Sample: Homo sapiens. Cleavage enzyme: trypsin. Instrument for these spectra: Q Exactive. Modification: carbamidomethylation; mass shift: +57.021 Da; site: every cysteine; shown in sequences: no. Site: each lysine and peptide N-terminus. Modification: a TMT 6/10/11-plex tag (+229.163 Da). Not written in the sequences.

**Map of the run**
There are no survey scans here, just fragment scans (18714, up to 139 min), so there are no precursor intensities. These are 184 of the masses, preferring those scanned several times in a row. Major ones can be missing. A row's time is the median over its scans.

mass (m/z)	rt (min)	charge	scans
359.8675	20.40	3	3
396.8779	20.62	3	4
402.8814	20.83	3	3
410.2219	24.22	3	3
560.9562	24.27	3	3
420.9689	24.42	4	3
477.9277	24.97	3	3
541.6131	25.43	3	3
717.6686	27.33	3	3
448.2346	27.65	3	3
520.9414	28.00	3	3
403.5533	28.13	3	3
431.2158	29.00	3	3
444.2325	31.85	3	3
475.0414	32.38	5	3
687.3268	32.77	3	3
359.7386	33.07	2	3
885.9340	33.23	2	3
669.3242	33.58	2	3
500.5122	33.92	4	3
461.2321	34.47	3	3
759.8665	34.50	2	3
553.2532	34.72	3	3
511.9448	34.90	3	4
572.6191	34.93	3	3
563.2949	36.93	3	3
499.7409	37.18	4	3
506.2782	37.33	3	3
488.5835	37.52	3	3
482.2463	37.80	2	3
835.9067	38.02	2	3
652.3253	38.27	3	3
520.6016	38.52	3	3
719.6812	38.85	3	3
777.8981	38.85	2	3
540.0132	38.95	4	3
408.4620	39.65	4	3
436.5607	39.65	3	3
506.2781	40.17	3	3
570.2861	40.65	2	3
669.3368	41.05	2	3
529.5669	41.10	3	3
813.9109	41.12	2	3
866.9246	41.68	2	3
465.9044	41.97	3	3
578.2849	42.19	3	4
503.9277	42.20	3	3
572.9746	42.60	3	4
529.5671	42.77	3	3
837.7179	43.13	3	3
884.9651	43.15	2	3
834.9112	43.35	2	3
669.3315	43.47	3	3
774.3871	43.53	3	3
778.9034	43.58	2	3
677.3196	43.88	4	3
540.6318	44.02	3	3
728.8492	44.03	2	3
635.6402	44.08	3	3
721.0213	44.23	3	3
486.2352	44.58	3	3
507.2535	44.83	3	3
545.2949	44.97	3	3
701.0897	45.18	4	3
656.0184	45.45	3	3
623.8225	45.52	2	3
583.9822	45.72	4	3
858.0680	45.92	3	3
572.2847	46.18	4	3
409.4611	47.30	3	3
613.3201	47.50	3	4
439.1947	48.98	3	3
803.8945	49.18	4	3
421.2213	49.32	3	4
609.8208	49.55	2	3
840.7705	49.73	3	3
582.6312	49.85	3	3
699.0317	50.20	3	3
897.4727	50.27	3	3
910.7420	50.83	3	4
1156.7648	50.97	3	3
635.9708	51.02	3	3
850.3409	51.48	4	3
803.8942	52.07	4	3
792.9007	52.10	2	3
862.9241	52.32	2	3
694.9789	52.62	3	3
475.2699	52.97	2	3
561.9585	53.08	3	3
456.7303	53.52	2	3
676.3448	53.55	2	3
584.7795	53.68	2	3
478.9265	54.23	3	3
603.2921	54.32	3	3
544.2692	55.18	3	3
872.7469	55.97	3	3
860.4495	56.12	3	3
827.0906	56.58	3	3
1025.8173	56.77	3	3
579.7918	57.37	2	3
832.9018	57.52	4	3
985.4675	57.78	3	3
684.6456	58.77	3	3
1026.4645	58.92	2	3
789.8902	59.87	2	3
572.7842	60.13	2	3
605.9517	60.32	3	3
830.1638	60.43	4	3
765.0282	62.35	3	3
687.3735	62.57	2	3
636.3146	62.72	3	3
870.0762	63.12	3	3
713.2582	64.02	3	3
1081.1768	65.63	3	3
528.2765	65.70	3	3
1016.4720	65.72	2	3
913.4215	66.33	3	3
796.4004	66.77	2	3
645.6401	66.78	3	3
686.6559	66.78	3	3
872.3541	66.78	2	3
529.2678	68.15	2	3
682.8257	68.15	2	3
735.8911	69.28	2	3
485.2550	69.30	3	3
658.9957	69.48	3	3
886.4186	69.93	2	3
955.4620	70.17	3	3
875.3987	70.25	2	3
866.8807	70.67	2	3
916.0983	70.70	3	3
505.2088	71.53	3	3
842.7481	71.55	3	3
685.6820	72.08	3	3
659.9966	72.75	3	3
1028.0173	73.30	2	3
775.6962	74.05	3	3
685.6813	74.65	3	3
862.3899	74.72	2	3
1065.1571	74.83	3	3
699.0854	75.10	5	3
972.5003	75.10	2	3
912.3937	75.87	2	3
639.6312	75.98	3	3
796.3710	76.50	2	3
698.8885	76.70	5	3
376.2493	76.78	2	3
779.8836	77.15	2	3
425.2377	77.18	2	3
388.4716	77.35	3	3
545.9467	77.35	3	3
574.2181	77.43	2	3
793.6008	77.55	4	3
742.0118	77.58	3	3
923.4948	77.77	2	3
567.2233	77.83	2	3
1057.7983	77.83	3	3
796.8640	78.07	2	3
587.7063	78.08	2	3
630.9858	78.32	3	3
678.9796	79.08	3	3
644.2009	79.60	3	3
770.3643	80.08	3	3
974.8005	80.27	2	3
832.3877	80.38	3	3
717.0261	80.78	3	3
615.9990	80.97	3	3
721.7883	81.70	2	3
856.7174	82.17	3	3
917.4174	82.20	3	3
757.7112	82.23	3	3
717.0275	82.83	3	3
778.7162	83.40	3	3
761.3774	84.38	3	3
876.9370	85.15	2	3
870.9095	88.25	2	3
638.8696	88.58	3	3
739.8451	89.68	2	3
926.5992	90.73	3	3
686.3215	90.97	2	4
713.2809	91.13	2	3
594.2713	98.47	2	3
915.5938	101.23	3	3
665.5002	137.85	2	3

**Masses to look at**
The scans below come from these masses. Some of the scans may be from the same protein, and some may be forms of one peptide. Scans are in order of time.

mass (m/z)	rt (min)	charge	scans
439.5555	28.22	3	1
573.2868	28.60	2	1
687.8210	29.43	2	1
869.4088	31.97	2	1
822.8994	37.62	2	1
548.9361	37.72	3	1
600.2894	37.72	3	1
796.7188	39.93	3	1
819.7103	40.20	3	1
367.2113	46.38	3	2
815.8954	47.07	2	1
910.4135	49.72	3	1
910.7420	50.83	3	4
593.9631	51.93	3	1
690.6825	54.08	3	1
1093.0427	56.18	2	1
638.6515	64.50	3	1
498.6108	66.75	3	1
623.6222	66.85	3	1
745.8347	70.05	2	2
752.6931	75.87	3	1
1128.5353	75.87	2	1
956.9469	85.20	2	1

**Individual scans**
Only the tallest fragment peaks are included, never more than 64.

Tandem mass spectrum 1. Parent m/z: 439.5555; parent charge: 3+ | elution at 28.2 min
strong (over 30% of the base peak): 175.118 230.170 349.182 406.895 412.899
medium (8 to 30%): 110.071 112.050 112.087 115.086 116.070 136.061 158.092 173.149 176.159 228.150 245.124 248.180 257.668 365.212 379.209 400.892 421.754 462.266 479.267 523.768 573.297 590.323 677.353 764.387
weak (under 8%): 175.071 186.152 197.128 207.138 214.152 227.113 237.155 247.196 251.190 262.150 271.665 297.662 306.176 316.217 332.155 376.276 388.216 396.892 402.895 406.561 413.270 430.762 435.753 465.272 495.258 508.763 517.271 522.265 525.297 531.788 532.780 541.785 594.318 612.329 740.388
Proposed peptide: S[Phospho]RSSQLSSR (near certain, 98%)
Peaks accounted for: 112.09 is imm R-NH3, 158.09 is y1-NH3+, 175.07 is int. SS, 175.12 is y1+, 228.15 is b2-H3PO4++, 230.17 is tag ion, 245.12 is y2-NH3+, 262.15 is y2+, 271.67 is b3-H3PO4++, 332.16 is y3-NH3+, 349.18 is y3+, 379.21 is b5-H3PO4++, 406.90 is precursor-H3PO4+++, 435.75 is b6-H3PO4++, 462.27 is y4+, 479.27 is b7-H3PO4++, 573.30 is y5-NH3+, 590.32 is y5+, 677.35 is y6+, 764.39 is y7+

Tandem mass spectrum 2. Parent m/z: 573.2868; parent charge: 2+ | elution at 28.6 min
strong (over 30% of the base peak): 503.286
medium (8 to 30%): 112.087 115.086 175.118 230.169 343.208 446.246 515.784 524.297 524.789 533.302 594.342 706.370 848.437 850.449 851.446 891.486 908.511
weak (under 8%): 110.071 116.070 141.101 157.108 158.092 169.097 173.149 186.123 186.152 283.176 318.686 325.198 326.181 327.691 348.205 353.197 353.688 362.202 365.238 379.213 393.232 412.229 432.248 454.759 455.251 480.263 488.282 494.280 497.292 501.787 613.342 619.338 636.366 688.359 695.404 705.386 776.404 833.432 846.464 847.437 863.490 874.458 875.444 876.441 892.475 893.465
Proposed peptide: YSRS[Phospho]PAR (near certain, 98%)
Peaks accounted for: 112.09 is imm R-NH3, 157.11 is y1-H2O+, 158.09 is y1-NH3+, 175.12 is y1+, 230.17 is tag ion, 325.20 is y3-H2O+, 326.18 is y3-NH3+, 343.21 is y3+, 353.20 is b4-H3PO4++, 365.24 is a1+, 393.23 is b1+, 412.23 is y4-H3PO4+, 480.26 is b2+, 524.30 is precursor-H3PO4++, 619.34 is b3-NH3+, 636.37 is b3+, 705.39 is b4-H3PO4+

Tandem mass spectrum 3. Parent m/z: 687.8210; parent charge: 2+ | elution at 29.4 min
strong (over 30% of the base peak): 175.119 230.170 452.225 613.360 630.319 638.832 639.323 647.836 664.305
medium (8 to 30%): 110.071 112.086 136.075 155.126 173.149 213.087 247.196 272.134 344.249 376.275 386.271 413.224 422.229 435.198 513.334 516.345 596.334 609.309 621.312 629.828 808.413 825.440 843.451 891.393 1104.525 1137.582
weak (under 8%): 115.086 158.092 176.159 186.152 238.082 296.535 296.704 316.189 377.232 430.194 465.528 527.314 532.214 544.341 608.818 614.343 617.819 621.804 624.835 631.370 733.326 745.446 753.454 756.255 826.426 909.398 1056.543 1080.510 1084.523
Proposed peptide: RSAS[Phospho]PDYNR (near certain, 98%)
Peaks accounted for: 112.09 is imm R-NH3, 136.08 is imm Y, 158.09 is y1-NH3+, 175.12 is y1+, 213.09 is int. PD, 230.17 is tag ion, 272.13 is y2-NH3+, 386.27 is b1+, 413.22 is b6-H3PO4++, 435.20 is y3-NH3+, 452.23 is y3+, 516.35 is a3+, 527.31 is b3-NH3+, 544.34 is b3+, 613.36 is b4-H3PO4+, 638.83 is precursor-H3PO4++, 664.31 is y5+, 733.33 is y6-H3PO4+, 825.44 is b6-H3PO4+, 891.39 is y8-H3PO4+

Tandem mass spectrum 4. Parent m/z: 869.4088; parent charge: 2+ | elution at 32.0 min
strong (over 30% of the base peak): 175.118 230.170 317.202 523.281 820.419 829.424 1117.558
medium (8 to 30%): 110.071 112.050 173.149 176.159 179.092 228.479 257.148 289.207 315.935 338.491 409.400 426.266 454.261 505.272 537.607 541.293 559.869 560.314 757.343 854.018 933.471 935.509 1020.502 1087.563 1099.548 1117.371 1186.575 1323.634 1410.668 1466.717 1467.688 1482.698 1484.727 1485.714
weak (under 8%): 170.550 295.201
Proposed peptide: SHS[Phospho]PSASQSGSQLR (very likely, 95%)
Peaks accounted for: 110.07 is imm H, 175.12 is y1+, 230.17 is tag ion, 289.21 is a1+, 317.20 is b1+, 426.27 is a2+, 454.26 is b2+, 523.28 is b3-H3PO4+, 560.31 is y5+, 820.42 is precursor-H3PO4++, 933.47 is y9+, 1020.50 is y10+, 1099.55 is y11-H2O+, 1117.56 is y11+, 1186.58 is y12-H3PO4+, 1323.63 is y13-H3PO4+

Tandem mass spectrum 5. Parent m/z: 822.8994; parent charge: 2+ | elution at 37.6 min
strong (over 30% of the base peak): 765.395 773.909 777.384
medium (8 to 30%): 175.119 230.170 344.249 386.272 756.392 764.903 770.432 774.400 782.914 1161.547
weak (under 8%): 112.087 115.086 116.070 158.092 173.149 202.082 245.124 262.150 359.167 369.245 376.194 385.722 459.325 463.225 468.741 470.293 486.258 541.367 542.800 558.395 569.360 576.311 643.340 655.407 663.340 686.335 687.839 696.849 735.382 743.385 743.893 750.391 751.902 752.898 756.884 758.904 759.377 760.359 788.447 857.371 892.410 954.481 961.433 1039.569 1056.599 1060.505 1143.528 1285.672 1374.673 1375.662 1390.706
Proposed peptide: RTVS[Phospho]DNSLSNSR (near certain, 99%)
Peaks accounted for: 112.09 is imm R-NH3, 158.09 is y1-NH3+, 175.12 is y1+, 202.08 is int. NS, 230.17 is tag ion, 245.12 is y2-NH3+, 262.15 is y2+, 359.17 is y3-NH3+, 376.19 is y3+, 386.27 is b1+, 459.33 is a2+, 463.23 is y4+, 470.29 is b2-NH3+, 486.26 is b7-H3PO4++, 542.80 is b8-H3PO4++, 558.40 is a3+, 569.36 is b3-NH3+, 576.31 is y5+, 643.34 is b10-H3PO4++, 655.41 is b4-H3PO4+, 663.34 is y6+, 759.38 is y7-H2O+, 760.36 is y7-NH3+, 770.43 is b5-H3PO4+, 773.91 is precursor-H3PO4++, 777.38 is y7+, 892.41 is y8+, 961.43 is y9-H3PO4+, 1060.51 is y10-H3PO4+, 1161.55 is y11-H3PO4+, 1285.67 is b10-H3PO4+

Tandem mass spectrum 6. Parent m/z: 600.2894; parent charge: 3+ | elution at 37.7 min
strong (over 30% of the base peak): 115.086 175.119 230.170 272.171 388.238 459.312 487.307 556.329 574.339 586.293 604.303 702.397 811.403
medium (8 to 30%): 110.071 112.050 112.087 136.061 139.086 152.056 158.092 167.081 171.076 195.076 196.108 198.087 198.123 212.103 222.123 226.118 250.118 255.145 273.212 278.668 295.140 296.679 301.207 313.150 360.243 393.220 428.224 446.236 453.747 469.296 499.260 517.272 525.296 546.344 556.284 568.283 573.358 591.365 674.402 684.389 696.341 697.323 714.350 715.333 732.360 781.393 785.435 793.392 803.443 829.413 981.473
Proposed peptide: ASVSQTS[Phospho]PQSASSPR (very likely, 95%)
Peaks accounted for: 112.09 is imm R-NH3, 158.09 is y1-NH3+, 175.12 is y1+, 198.12 is int. PQ-CO, 226.12 is int. PQ, 230.17 is tag ion, 255.15 is y2-NH3+, 272.17 is y2+, 273.21 is a1+, 295.14 is int. PQS-H2O, 301.21 is b1+, 313.15 is int. PQS, 360.24 is a2+, 388.24 is b2+, 428.22 is y4-H2O+, 446.24 is y4+, 459.31 is a3+, 469.30 is b3-H2O+, 487.31 is b3+, 499.26 is y5-H2O+, 517.27 is y5+, 546.34 is a4+, 556.33 is b4-H2O+, 574.34 is b4+, 586.29 is y6-H2O+, 604.30 is y6+, 674.40 is a5+, 684.39 is b5-H2O+, 702.40 is b5+, 714.35 is y7-H2O+, 715.33 is y7-NH3+, 732.36 is y7+, 785.44 is b6-H2O+, 803.44 is b6+, 811.40 is y8-H2O+, 829.41 is y8+

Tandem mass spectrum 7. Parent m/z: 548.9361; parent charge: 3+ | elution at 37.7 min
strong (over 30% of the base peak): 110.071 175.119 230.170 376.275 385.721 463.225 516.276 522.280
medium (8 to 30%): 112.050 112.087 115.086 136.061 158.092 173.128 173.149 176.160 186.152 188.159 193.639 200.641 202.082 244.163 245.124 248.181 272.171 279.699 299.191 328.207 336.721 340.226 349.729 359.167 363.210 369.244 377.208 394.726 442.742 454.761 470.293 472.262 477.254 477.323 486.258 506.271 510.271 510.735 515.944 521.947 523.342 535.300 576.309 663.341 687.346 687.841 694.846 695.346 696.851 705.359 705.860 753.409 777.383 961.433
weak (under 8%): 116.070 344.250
The same neutral mass as scan 5, at another charge and at about the same time. Shared peaks include scan 5's y1+, y4+, y5+, y6+ and y7+.
Proposed peptide: RTVS[Phospho]DNSLSNSR (near certain, 99%)
Peaks accounted for: 112.09 is imm R-NH3, 158.09 is y1-NH3+, 175.12 is y1+, 193.64 is b1++, 230.17 is tag ion, 244.16 is b2++, 245.12 is y2-NH3+, 328.21 is b4-H3PO4++, 359.17 is y3-NH3+, 385.72 is b5-H3PO4++, 442.74 is b6-H3PO4++, 463.23 is y4+, 470.29 is b2-NH3+, 486.26 is b7-H3PO4++, 516.28 is precursor-H3PO4+++, 576.31 is y5+, 663.34 is y6+, 777.38 is y7+, 961.43 is y9-H3PO4+

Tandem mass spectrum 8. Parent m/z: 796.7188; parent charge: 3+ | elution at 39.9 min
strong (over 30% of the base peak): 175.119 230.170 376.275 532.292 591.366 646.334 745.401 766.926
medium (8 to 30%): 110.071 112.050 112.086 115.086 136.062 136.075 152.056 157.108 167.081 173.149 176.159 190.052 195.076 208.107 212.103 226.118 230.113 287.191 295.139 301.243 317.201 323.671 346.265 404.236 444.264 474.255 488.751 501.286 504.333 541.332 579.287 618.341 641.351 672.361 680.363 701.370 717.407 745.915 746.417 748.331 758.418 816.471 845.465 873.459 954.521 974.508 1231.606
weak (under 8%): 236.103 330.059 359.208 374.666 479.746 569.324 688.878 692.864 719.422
Proposed peptide: SSQNVQTQESSS[Phospho]PQSQK (likely, 70%) or SSQNVQTQESS[Phospho]SPQSQK (long shot, 15%) or SSQNVQTQES[Phospho]SSPQSQK (long shot, 10%)
Too few site-determining ions to place the modification firmly.
Peaks accounted for (top candidate): 230.17 is tag ion, 317.20 is b1+, 376.28 is y1+, 404.24 is b2+, 504.33 is y2+, 532.29 is b3+, 591.37 is y3+, 618.34 is a4+, 646.33 is b4+, 717.41 is a5+, 719.42 is y4+, 745.40 is b5+, 816.47 is y5+, 845.47 is a6+, 873.46 is b6+, 974.51 is b7+, 1231.61 is b9+

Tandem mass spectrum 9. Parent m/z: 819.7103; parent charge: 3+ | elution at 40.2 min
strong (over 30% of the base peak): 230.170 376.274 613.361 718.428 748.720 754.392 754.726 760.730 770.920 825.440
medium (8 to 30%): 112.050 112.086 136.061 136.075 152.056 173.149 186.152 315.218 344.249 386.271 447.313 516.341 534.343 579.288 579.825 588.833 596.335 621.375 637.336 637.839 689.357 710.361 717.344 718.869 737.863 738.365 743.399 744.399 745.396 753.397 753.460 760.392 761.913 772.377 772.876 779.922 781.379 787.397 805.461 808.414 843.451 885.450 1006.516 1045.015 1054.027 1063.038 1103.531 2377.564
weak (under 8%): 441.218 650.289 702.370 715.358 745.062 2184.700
Proposed peptide: RSASPDYNRT[Phospho]NS[Phospho]PSSAK at M+1 (long shot, 30%) or RSAS[Phospho]PDY[Phospho]N[Deamidated]RTNSPSSAK (long shot, 25%) or RSAS[Phospho]PDY[Phospho]NRTNSPSSAK at M+1 (long shot, 10%) or RSAS[Phospho]PDY[Phospho]NRTN[Deamidated]SPSSAK (long shot, 10%)
Peaks accounted for (top candidate): 112.09 is imm R-NH3, 136.08 is imm Y, 230.17 is tag ion, 376.27 is y1+, 386.27 is b1+, 447.31 is y2+, 516.34 is a3+, 534.34 is y3+, 613.36 is b4-H2O+, 621.38 is y4+, 718.43 is y5+, 825.44 is b6-H2O+, 843.45 is b6+, 1006.52 is b7+, 1103.53 is b8-NH3+

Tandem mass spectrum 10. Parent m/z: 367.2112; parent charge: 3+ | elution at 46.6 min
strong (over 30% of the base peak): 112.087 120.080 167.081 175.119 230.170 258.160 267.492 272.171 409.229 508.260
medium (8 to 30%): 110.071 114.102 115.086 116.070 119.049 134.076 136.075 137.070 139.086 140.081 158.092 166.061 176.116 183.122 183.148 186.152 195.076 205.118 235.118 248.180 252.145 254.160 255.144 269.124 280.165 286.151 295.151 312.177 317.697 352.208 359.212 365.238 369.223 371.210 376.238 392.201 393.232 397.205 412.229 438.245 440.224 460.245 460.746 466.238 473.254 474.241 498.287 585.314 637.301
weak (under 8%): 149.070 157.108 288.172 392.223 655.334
Proposed peptide: no peptide assigned

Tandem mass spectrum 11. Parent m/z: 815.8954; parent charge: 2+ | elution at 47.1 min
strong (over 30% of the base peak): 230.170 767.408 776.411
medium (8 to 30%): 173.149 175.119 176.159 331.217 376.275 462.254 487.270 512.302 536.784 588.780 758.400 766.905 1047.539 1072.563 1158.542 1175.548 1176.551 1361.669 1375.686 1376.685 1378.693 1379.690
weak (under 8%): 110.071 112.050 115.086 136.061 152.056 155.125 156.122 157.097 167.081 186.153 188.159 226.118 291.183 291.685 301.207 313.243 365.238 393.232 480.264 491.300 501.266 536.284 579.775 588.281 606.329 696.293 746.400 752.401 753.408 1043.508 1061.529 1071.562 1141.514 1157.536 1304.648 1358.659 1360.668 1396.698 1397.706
Proposed peptide: YS[Phospho]PPRDDDK (very likely, 90%)
Peaks accounted for: 230.17 is tag ion, 365.24 is a1+, 376.28 is y1+, 393.23 is b1+, 462.25 is b2-H3PO4+, 491.30 is y2+, 536.28 is y7++, 606.33 is y3+, 766.91 is precursor-H3PO4++, 1071.56 is y7+, 1157.54 is b8-H3PO4+

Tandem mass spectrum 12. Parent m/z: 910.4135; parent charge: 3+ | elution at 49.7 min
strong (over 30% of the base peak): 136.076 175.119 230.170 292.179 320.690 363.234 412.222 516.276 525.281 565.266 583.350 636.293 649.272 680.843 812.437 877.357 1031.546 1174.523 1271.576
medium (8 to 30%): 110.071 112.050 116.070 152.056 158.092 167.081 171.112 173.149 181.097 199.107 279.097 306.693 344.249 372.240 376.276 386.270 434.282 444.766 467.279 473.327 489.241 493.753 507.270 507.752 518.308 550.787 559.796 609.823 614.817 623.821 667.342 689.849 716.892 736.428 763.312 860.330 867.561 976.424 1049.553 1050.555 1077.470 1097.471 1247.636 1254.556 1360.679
Proposed peptide: RQS[Phospho]GLYDSQNPPTVNNCAQDR (near certain, 99%)
Peaks accounted for: 136.08 is imm Y, 158.09 is y1-NH3+, 171.11 is int. GL, 175.12 is y1+, 181.10 is int. PT-H2O, 199.11 is int. PT, 230.17 is tag ion, 279.10 is int. YD, 292.18 is b3-H3PO4++, 320.69 is b4-H3PO4++, 386.27 is b1+, 412.22 is int. PTVN, 489.24 is y4+, 507.75 is b6++, 516.28 is b7-H3PO4++, 559.80 is b8-H3PO4++, 565.27 is b7++, 583.35 is b3-H3PO4+, 623.82 is b9-H3PO4++, 636.29 is y11++, 649.27 is y5+, 680.84 is b10-H3PO4++, 763.31 is y6+, 860.33 is y7-NH3+, 877.36 is y7+, 976.42 is y8+, 1031.55 is b7-H3PO4+, 1077.47 is y9+, 1174.52 is y10+, 1254.56 is y11-NH3+, 1271.58 is y11+, 1360.68 is b10-H3PO4+

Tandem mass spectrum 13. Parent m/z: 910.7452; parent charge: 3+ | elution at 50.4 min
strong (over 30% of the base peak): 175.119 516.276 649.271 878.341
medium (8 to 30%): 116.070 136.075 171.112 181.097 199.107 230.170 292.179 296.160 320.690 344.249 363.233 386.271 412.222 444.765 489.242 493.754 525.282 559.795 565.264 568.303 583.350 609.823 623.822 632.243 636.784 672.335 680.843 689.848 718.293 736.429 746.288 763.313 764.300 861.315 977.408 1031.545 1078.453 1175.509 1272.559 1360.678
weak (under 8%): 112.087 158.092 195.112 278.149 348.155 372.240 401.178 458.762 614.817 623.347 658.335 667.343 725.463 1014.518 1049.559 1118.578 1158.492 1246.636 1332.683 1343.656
Proposed peptide: RQS[Phospho]GLYDSQNPPTVNNCAQDR at M+1 (near certain, 98%)
Peaks accounted for: 112.09 is imm R-NH3, 136.08 is imm Y, 158.09 is y1-NH3+, 171.11 is int. GL, 175.12 is y1+, 181.10 is int. PT-H2O, 195.11 is int. PP, 199.11 is int. PT, 230.17 is tag ion, 278.15 is int. PPT-H2O, 292.18 is b3-H3PO4++, 296.16 is int. PPT, 320.69 is b4-H3PO4++, 386.27 is b1+, 401.18 is y3-NH3+, 412.22 is int. PTVN, 458.76 is b6-H3PO4++, 489.24 is y4+, 516.28 is b7-H3PO4++, 559.80 is b8-H3PO4++, 565.26 is b7++, 583.35 is b3-H3PO4+, 623.82 is b9-H3PO4++, 632.24 is y5-NH3+, 649.27 is y5+, 680.84 is b10-H3PO4++, 746.29 is y6-NH3+, 763.31 is y6+, 1031.55 is b7-H3PO4+, 1118.58 is b8-H3PO4+, 1246.64 is b9-H3PO4+, 1360.68 is b10-H3PO4+

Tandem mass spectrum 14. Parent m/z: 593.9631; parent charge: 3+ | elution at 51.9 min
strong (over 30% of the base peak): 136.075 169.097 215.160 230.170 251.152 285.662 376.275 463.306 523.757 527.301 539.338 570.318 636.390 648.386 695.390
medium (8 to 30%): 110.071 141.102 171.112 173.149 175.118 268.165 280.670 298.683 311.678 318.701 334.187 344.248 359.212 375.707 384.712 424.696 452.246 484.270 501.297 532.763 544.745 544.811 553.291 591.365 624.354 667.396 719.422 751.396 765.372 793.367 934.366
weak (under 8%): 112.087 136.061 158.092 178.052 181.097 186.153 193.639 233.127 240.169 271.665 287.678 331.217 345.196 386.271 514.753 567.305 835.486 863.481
Proposed peptide: RDS[Phospho]PTYDPYK (near certain, 98%)
Peaks accounted for: 112.09 is imm R-NH3, 136.08 is imm Y, 193.64 is b1++, 230.17 is tag ion, 251.15 is b2++, 285.66 is b3-H3PO4++, 318.70 is y3++, 334.19 is b4-H3PO4++, 376.28 is y1+, 384.71 is b5-H3PO4++, 386.27 is b1+, 424.70 is b5-H2O++, 484.27 is b2-NH3+, 501.30 is b2+, 523.76 is b7-H3PO4++, 539.34 is y2+, 570.32 is b3-H3PO4+, 636.39 is y3+

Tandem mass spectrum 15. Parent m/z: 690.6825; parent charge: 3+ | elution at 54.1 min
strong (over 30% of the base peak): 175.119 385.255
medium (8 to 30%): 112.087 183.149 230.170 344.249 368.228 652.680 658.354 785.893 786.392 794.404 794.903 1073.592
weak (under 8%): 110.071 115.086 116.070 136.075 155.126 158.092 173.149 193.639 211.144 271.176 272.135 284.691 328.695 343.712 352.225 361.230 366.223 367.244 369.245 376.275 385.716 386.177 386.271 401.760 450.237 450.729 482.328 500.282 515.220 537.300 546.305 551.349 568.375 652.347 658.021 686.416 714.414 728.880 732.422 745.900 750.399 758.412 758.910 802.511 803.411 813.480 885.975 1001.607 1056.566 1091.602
Proposed peptide: RIS[Phospho]YVQDENRDPIR (near certain, 99%)
Peaks accounted for: 112.09 is imm R-NH3, 136.08 is imm Y, 158.09 is y1-NH3+, 175.12 is y1+, 183.15 is int. PI-CO, 193.64 is b1++, 211.14 is int. PI, 230.17 is tag ion, 271.18 is y2-NH3+, 272.14 is int. RD, 284.69 is b3-H3PO4++, 328.70 is y5++, 366.22 is b4-H3PO4++, 367.24 is y3-H2O+, 368.23 is y3-NH3+, 385.26 is y3+, 385.72 is y6++, 386.18 is int. NRD, 386.27 is b1+, 450.24 is y7++, 482.33 is b2-NH3+, 500.28 is y4+, 515.22 is int. DENR, 537.30 is b7-H3PO4++, 568.38 is b3-H3PO4+, 658.02 is precursor-H3PO4+++, 658.35 is precursor-H3PO4+++ 13C, 794.40 is b11-H3PO4++, 794.90 is b11-H3PO4++ 13C, 1073.59 is b7-H3PO4+

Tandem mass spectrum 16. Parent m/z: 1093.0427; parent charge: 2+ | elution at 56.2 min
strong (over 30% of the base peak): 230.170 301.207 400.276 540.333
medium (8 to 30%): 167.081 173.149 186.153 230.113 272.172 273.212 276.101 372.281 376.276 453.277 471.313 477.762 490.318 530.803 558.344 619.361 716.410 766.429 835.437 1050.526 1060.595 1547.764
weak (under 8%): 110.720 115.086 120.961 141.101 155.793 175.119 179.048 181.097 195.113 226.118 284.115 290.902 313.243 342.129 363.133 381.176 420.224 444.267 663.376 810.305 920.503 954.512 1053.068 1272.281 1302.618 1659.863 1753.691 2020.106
Proposed peptide: AVAS[Phospho]PEATVSQTDENK (very likely, 95%)
Peaks accounted for: 230.11 is int. QT, 230.17 is tag ion, 273.21 is a1+, 301.21 is b1+, 372.28 is a2+, 376.28 is y1+, 400.28 is b2+, 471.31 is b3+, 490.32 is y2+, 540.33 is b4-H3PO4+, 619.36 is y3+, 766.43 is b6-H3PO4+, 835.44 is y5+, 1050.53 is y7+, 1547.76 is y12+

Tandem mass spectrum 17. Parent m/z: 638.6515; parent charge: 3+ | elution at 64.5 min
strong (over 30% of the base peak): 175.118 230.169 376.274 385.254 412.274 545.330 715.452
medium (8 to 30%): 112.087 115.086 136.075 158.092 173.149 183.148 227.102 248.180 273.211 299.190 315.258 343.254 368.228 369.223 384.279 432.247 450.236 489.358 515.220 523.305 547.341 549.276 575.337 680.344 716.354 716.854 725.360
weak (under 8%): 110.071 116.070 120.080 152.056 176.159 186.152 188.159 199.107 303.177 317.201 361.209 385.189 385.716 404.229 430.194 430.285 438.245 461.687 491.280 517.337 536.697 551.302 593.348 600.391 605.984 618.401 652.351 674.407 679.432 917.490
Relative to scan 15, this peptide measures about 156.09 Da lighter. Recurring here: scan 15's y1+, y3+, y6++ and y7++.
Proposed peptide: IS[Phospho]YVQDENRDPIR (toss-up, 55%)
Peaks accounted for: 112.09 is imm R-NH3, 136.08 is imm Y, 158.09 is y1-NH3+, 175.12 is y1+, 230.17 is tag ion, 315.26 is a1+, 343.25 is b1+, 368.23 is y3-NH3+, 385.25 is y3+, 385.72 is y6++, 412.27 is b2-H3PO4+, 450.24 is y7++, 515.22 is int. DENR, 575.34 is b3-H3PO4+, 605.98 is precursor-H3PO4+++, 674.41 is b4-H3PO4+, 716.35 is b10-H3PO4++, 716.85 is b10-H3PO4++ 13C, 917.49 is b6-H3PO4+

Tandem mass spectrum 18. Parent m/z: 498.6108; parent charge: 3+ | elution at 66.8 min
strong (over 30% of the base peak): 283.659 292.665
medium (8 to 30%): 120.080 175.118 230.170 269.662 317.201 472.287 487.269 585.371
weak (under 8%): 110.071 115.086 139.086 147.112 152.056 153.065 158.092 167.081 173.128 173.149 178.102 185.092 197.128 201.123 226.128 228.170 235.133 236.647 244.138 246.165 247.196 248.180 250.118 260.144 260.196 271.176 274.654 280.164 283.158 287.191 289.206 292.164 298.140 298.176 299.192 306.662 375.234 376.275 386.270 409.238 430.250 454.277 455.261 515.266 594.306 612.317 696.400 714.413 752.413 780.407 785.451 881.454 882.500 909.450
Proposed peptide: SES[Dehydrated]PPAELPSLR (likely, 75%) or S[Dehydrated]ESPPAELPSLR (long shot, 10%)
Too few site-determining ions to place the modification firmly.
Peaks accounted for (top candidate): 158.09 is y1-NH3+, 175.12 is y1+, 230.17 is tag ion, 236.65 is y4++, 271.18 is y2-NH3+, 280.16 is int. LPS-H2O, 289.21 is a1+, 298.14 is int. PAE, 298.18 is int. LPS, 317.20 is b1+, 375.23 is y3+, 454.28 is y4-H2O+, 455.26 is y4-NH3+, 472.29 is y4+, 487.27 is a3+, 515.27 is b3+, 585.37 is y5+, 594.31 is b4-H2O+, 612.32 is b4+, 696.40 is y6-H2O+, 714.41 is y6+, 752.41 is a6+, 780.41 is b6+, 785.45 is y7+, 881.45 is a7+, 882.50 is y8+, 909.45 is b7+

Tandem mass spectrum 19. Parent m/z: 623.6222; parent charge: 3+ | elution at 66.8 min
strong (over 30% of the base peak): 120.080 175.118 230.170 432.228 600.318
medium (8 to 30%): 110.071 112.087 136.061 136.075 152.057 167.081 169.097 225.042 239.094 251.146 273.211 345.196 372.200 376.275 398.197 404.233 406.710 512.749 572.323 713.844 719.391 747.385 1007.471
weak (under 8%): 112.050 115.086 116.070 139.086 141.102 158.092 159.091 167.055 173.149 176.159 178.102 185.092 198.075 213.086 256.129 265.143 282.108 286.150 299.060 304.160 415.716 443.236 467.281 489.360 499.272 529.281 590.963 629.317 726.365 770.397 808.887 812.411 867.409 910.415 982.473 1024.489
Proposed peptide: DSPAFPDS[Phospho]PWRER (near certain, 99%)
Peaks accounted for: 112.09 is imm R-NH3, 120.08 is imm F, 141.10 is int. PA-CO, 158.09 is y1-NH3+, 159.09 is imm W, 167.08 is int. SP-H2O, 169.10 is int. PA, 175.12 is y1+, 185.09 is int. SP, 213.09 is int. PD, 230.17 is tag ion, 256.13 is int. SPA, 286.15 is y2-H2O+, 304.16 is y2+, 345.20 is b1+, 372.20 is y5++, 404.23 is a2+, 406.71 is y6-H3PO4++, 432.23 is b2+, 443.24 is y3-NH3+, 512.75 is y8-H3PO4++, 529.28 is b3+, 572.32 is a4+, 590.96 is precursor-H3PO4+++, 600.32 is b4+, 629.32 is y4-NH3+, 713.84 is y12-H3PO4++, 719.39 is a5+, 726.37 is y5-NH3+, 747.39 is b5+, 812.41 is y6-H3PO4+, 1024.49 is y8-H3PO4+

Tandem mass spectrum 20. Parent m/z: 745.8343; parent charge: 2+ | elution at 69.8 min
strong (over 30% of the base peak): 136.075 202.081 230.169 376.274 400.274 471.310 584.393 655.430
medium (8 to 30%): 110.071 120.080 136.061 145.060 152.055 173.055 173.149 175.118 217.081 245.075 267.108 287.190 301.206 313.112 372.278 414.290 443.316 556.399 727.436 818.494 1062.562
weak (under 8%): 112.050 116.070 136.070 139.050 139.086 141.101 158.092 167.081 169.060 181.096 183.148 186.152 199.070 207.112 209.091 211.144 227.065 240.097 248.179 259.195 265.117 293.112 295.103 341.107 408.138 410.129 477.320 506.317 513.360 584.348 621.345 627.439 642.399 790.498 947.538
Proposed peptide: GIAIAYEDEGS[Phospho]G (near certain, 99%)
Peaks accounted for: 136.08 is imm Y, 145.06 is y2-H3PO4+, 202.08 is y3-H3PO4+, 217.08 is int. ED-CO, 227.07 is int. ED-H2O, 230.17 is tag ion, 245.08 is int. ED, 259.20 is a1+, 265.12 is int. YE-CO, 287.19 is b1+, 293.11 is int. YE, 372.28 is a2+, 400.27 is b2+, 408.14 is int. YED, 443.32 is a3+, 471.31 is b3+, 556.40 is a4+, 584.39 is b4+, 627.44 is a5+, 655.43 is b5+, 790.50 is a6+, 818.49 is b6+, 947.54 is b7+, 1062.56 is b8+

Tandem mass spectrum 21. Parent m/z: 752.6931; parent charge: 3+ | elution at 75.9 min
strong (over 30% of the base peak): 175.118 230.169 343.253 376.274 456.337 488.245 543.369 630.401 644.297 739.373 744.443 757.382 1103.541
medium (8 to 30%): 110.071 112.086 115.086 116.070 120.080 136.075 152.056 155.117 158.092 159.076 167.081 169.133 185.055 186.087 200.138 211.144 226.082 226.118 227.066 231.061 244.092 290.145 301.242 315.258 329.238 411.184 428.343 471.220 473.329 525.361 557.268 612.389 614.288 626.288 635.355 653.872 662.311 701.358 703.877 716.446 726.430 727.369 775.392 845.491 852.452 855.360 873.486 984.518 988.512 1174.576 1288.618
Proposed peptide: LLSSNEDDANILSS[Phospho]PTDR (near certain, 98%)
Peaks accounted for: 112.09 is imm R-NH3, 158.09 is y1-NH3+, 175.12 is y1+, 186.09 is int. AN, 226.08 is int. NE-H2O, 230.17 is tag ion, 231.06 is int. DD, 244.09 is int. NE, 290.15 is y2+, 315.26 is a1+, 343.25 is b1+, 428.34 is a2+, 456.34 is b2+, 471.22 is y4-NH3+, 488.25 is y4+, 525.36 is b3-H2O+, 543.37 is b3+, 557.27 is y5-H3PO4+, 612.39 is b4-H2O+, 630.40 is b4+, 644.30 is y6-H3PO4+, 716.45 is a5+, 726.43 is b5-H2O+, 744.44 is b5+, 757.38 is y7-H3PO4+, 845.49 is a6+, 855.36 is y7+, 873.49 is b6+, 988.51 is b7+, 1103.54 is b8+, 1174.58 is b9+, 1288.62 is b10+

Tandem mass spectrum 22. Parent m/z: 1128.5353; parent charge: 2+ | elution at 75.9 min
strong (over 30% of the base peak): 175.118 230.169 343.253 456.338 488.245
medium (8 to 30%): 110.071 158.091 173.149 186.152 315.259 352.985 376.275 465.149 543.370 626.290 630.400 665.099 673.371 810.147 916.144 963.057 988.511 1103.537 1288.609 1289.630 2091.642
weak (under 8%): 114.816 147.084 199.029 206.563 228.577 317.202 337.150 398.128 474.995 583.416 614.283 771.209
Same neutral mass as scan 21, at another charge and at about the same time. Recurring here: that scan's b2+, b3+, b4+, b7+, b8+, b10+, y1+ and y4+.
Proposed peptide: LLSSNEDDANILSS[Phospho]PTDR (very likely, 85%) or LLSSNEDDANILS[Phospho]SPTDR (long shot, 10%)
Too few site-determining ions to place the modification firmly.
Peaks accounted for (top candidate): 158.09 is y1-NH3+, 175.12 is y1+, 230.17 is tag ion, 315.26 is a1+, 343.25 is b1+, 456.34 is b2+, 488.25 is y4+, 543.37 is b3+, 630.40 is b4+, 988.51 is b7+, 1103.54 is b8+, 1288.61 is b10+

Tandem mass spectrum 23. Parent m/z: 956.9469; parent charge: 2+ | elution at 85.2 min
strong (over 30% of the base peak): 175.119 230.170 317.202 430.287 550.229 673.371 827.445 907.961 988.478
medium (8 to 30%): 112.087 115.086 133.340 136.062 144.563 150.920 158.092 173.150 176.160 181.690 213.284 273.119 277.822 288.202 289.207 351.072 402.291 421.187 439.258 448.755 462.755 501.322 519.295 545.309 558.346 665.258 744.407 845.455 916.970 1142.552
Proposed peptide: SIAGDAT[Phospho]PLLDEMDR (near certain, 99%)
Peaks accounted for: 112.09 is imm R-NH3, 158.09 is y1-NH3+, 175.12 is y1+, 230.17 is tag ion, 273.12 is y2-NH3+, 289.21 is a1+, 317.20 is b1+, 402.29 is a2+, 421.19 is y3+, 430.29 is b2+, 439.26 is int. PLLD, 501.32 is b3+, 550.23 is y4+, 558.35 is b4+, 665.26 is y5+, 673.37 is b5+, 744.41 is b6+, 827.45 is b7-H3PO4+, 907.96 is precursor-H3PO4++, 988.48 is y8+, 1142.55 is y10-H3PO4+

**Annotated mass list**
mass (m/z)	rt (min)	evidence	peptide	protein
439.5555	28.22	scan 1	S[Phospho]RSSQLSSR	INCENP
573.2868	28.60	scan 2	YSRS[Phospho]PAR	CLASRP
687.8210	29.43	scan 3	RSAS[Phospho]PDYNR	TRIP12
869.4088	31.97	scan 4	SHS[Phospho]PSASQSGSQLR	LMO7
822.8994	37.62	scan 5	RTVS[Phospho]DNSLSNSR	FNBP1
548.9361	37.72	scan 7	RTVS[Phospho]DNSLSNSR	FNBP1
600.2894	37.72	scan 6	ASVSQTS[Phospho]PQSASSPR	RB1CC1
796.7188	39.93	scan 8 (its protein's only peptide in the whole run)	SSQNVQTQESSS[Phospho]PQSQK (site uncertain)	QSER1 (rests on one peptide)
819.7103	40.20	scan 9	RSASPDYNRT[Phospho]NS[Phospho]PSSAK at M+1 (only a guess)	TRIP12, if the peptide is right
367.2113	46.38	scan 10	no label	-
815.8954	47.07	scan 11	YS[Phospho]PPRDDDK	TRIP12
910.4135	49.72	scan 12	RQS[Phospho]GLYDSQNPPTVNNCAQDR	FNBP1
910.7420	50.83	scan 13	RQS[Phospho]GLYDSQNPPTVNNCAQDR at M+1	FNBP1
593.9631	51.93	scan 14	RDS[Phospho]PTYDPYK	CLASRP
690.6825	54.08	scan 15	RIS[Phospho]YVQDENRDPIR	INCENP
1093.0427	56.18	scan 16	AVAS[Phospho]PEATVSQTDENK	WASHC2A (or a close relative)
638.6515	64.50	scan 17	IS[Phospho]YVQDENRDPIR (uncertain)	INCENP, if the peptide is right
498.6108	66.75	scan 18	SES[Dehydrated]PPAELPSLR (site uncertain)	TRIP12
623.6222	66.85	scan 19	DSPAFPDS[Phospho]PWRER	INCENP
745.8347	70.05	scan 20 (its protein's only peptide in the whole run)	GIAIAYEDEGS[Phospho]G	DPH2 (rests on one peptide)
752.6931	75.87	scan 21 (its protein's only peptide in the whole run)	LLSSNEDDANILSS[Phospho]PTDR	MED24 (rests on one peptide)
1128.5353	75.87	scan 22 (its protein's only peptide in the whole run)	LLSSNEDDANILSS[Phospho]PTDR (site uncertain)	MED24 (rests on one peptide)
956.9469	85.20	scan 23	SIAGDAT[Phospho]PLLDEMDR	SUPT6H

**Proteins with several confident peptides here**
- Scans 1, 15 and 19: 3 peptides of Inner centromere protein (INCENP, Q9NQS7). These scans cover residues 70-83, 91-99 and 268-280 of its 918 residues. Scan 17 may belong here too.
- Scans 2 and 14: 2 peptides of CLK4-associating serine/arginine rich protein (CLASRP, Q8N2M8). These scans cover residues 292-301 and 453-459 of its 674 residues.
- Scans 3, 11 and 18: 3 peptides of E3 ubiquitin-protein ligase TRIP12 (TRIP12, Q14669). These scans cover residues 74-82, 310-321 and 1015-1023 of its 1992 residues. Scan 9 may belong here too.
- Scans 5, 7, 12 and 13: 2 peptides of Formin-binding protein 1 (FNBP1, Q96RU3). These scans cover residues 293-304 and 495-515 of its 617 residues.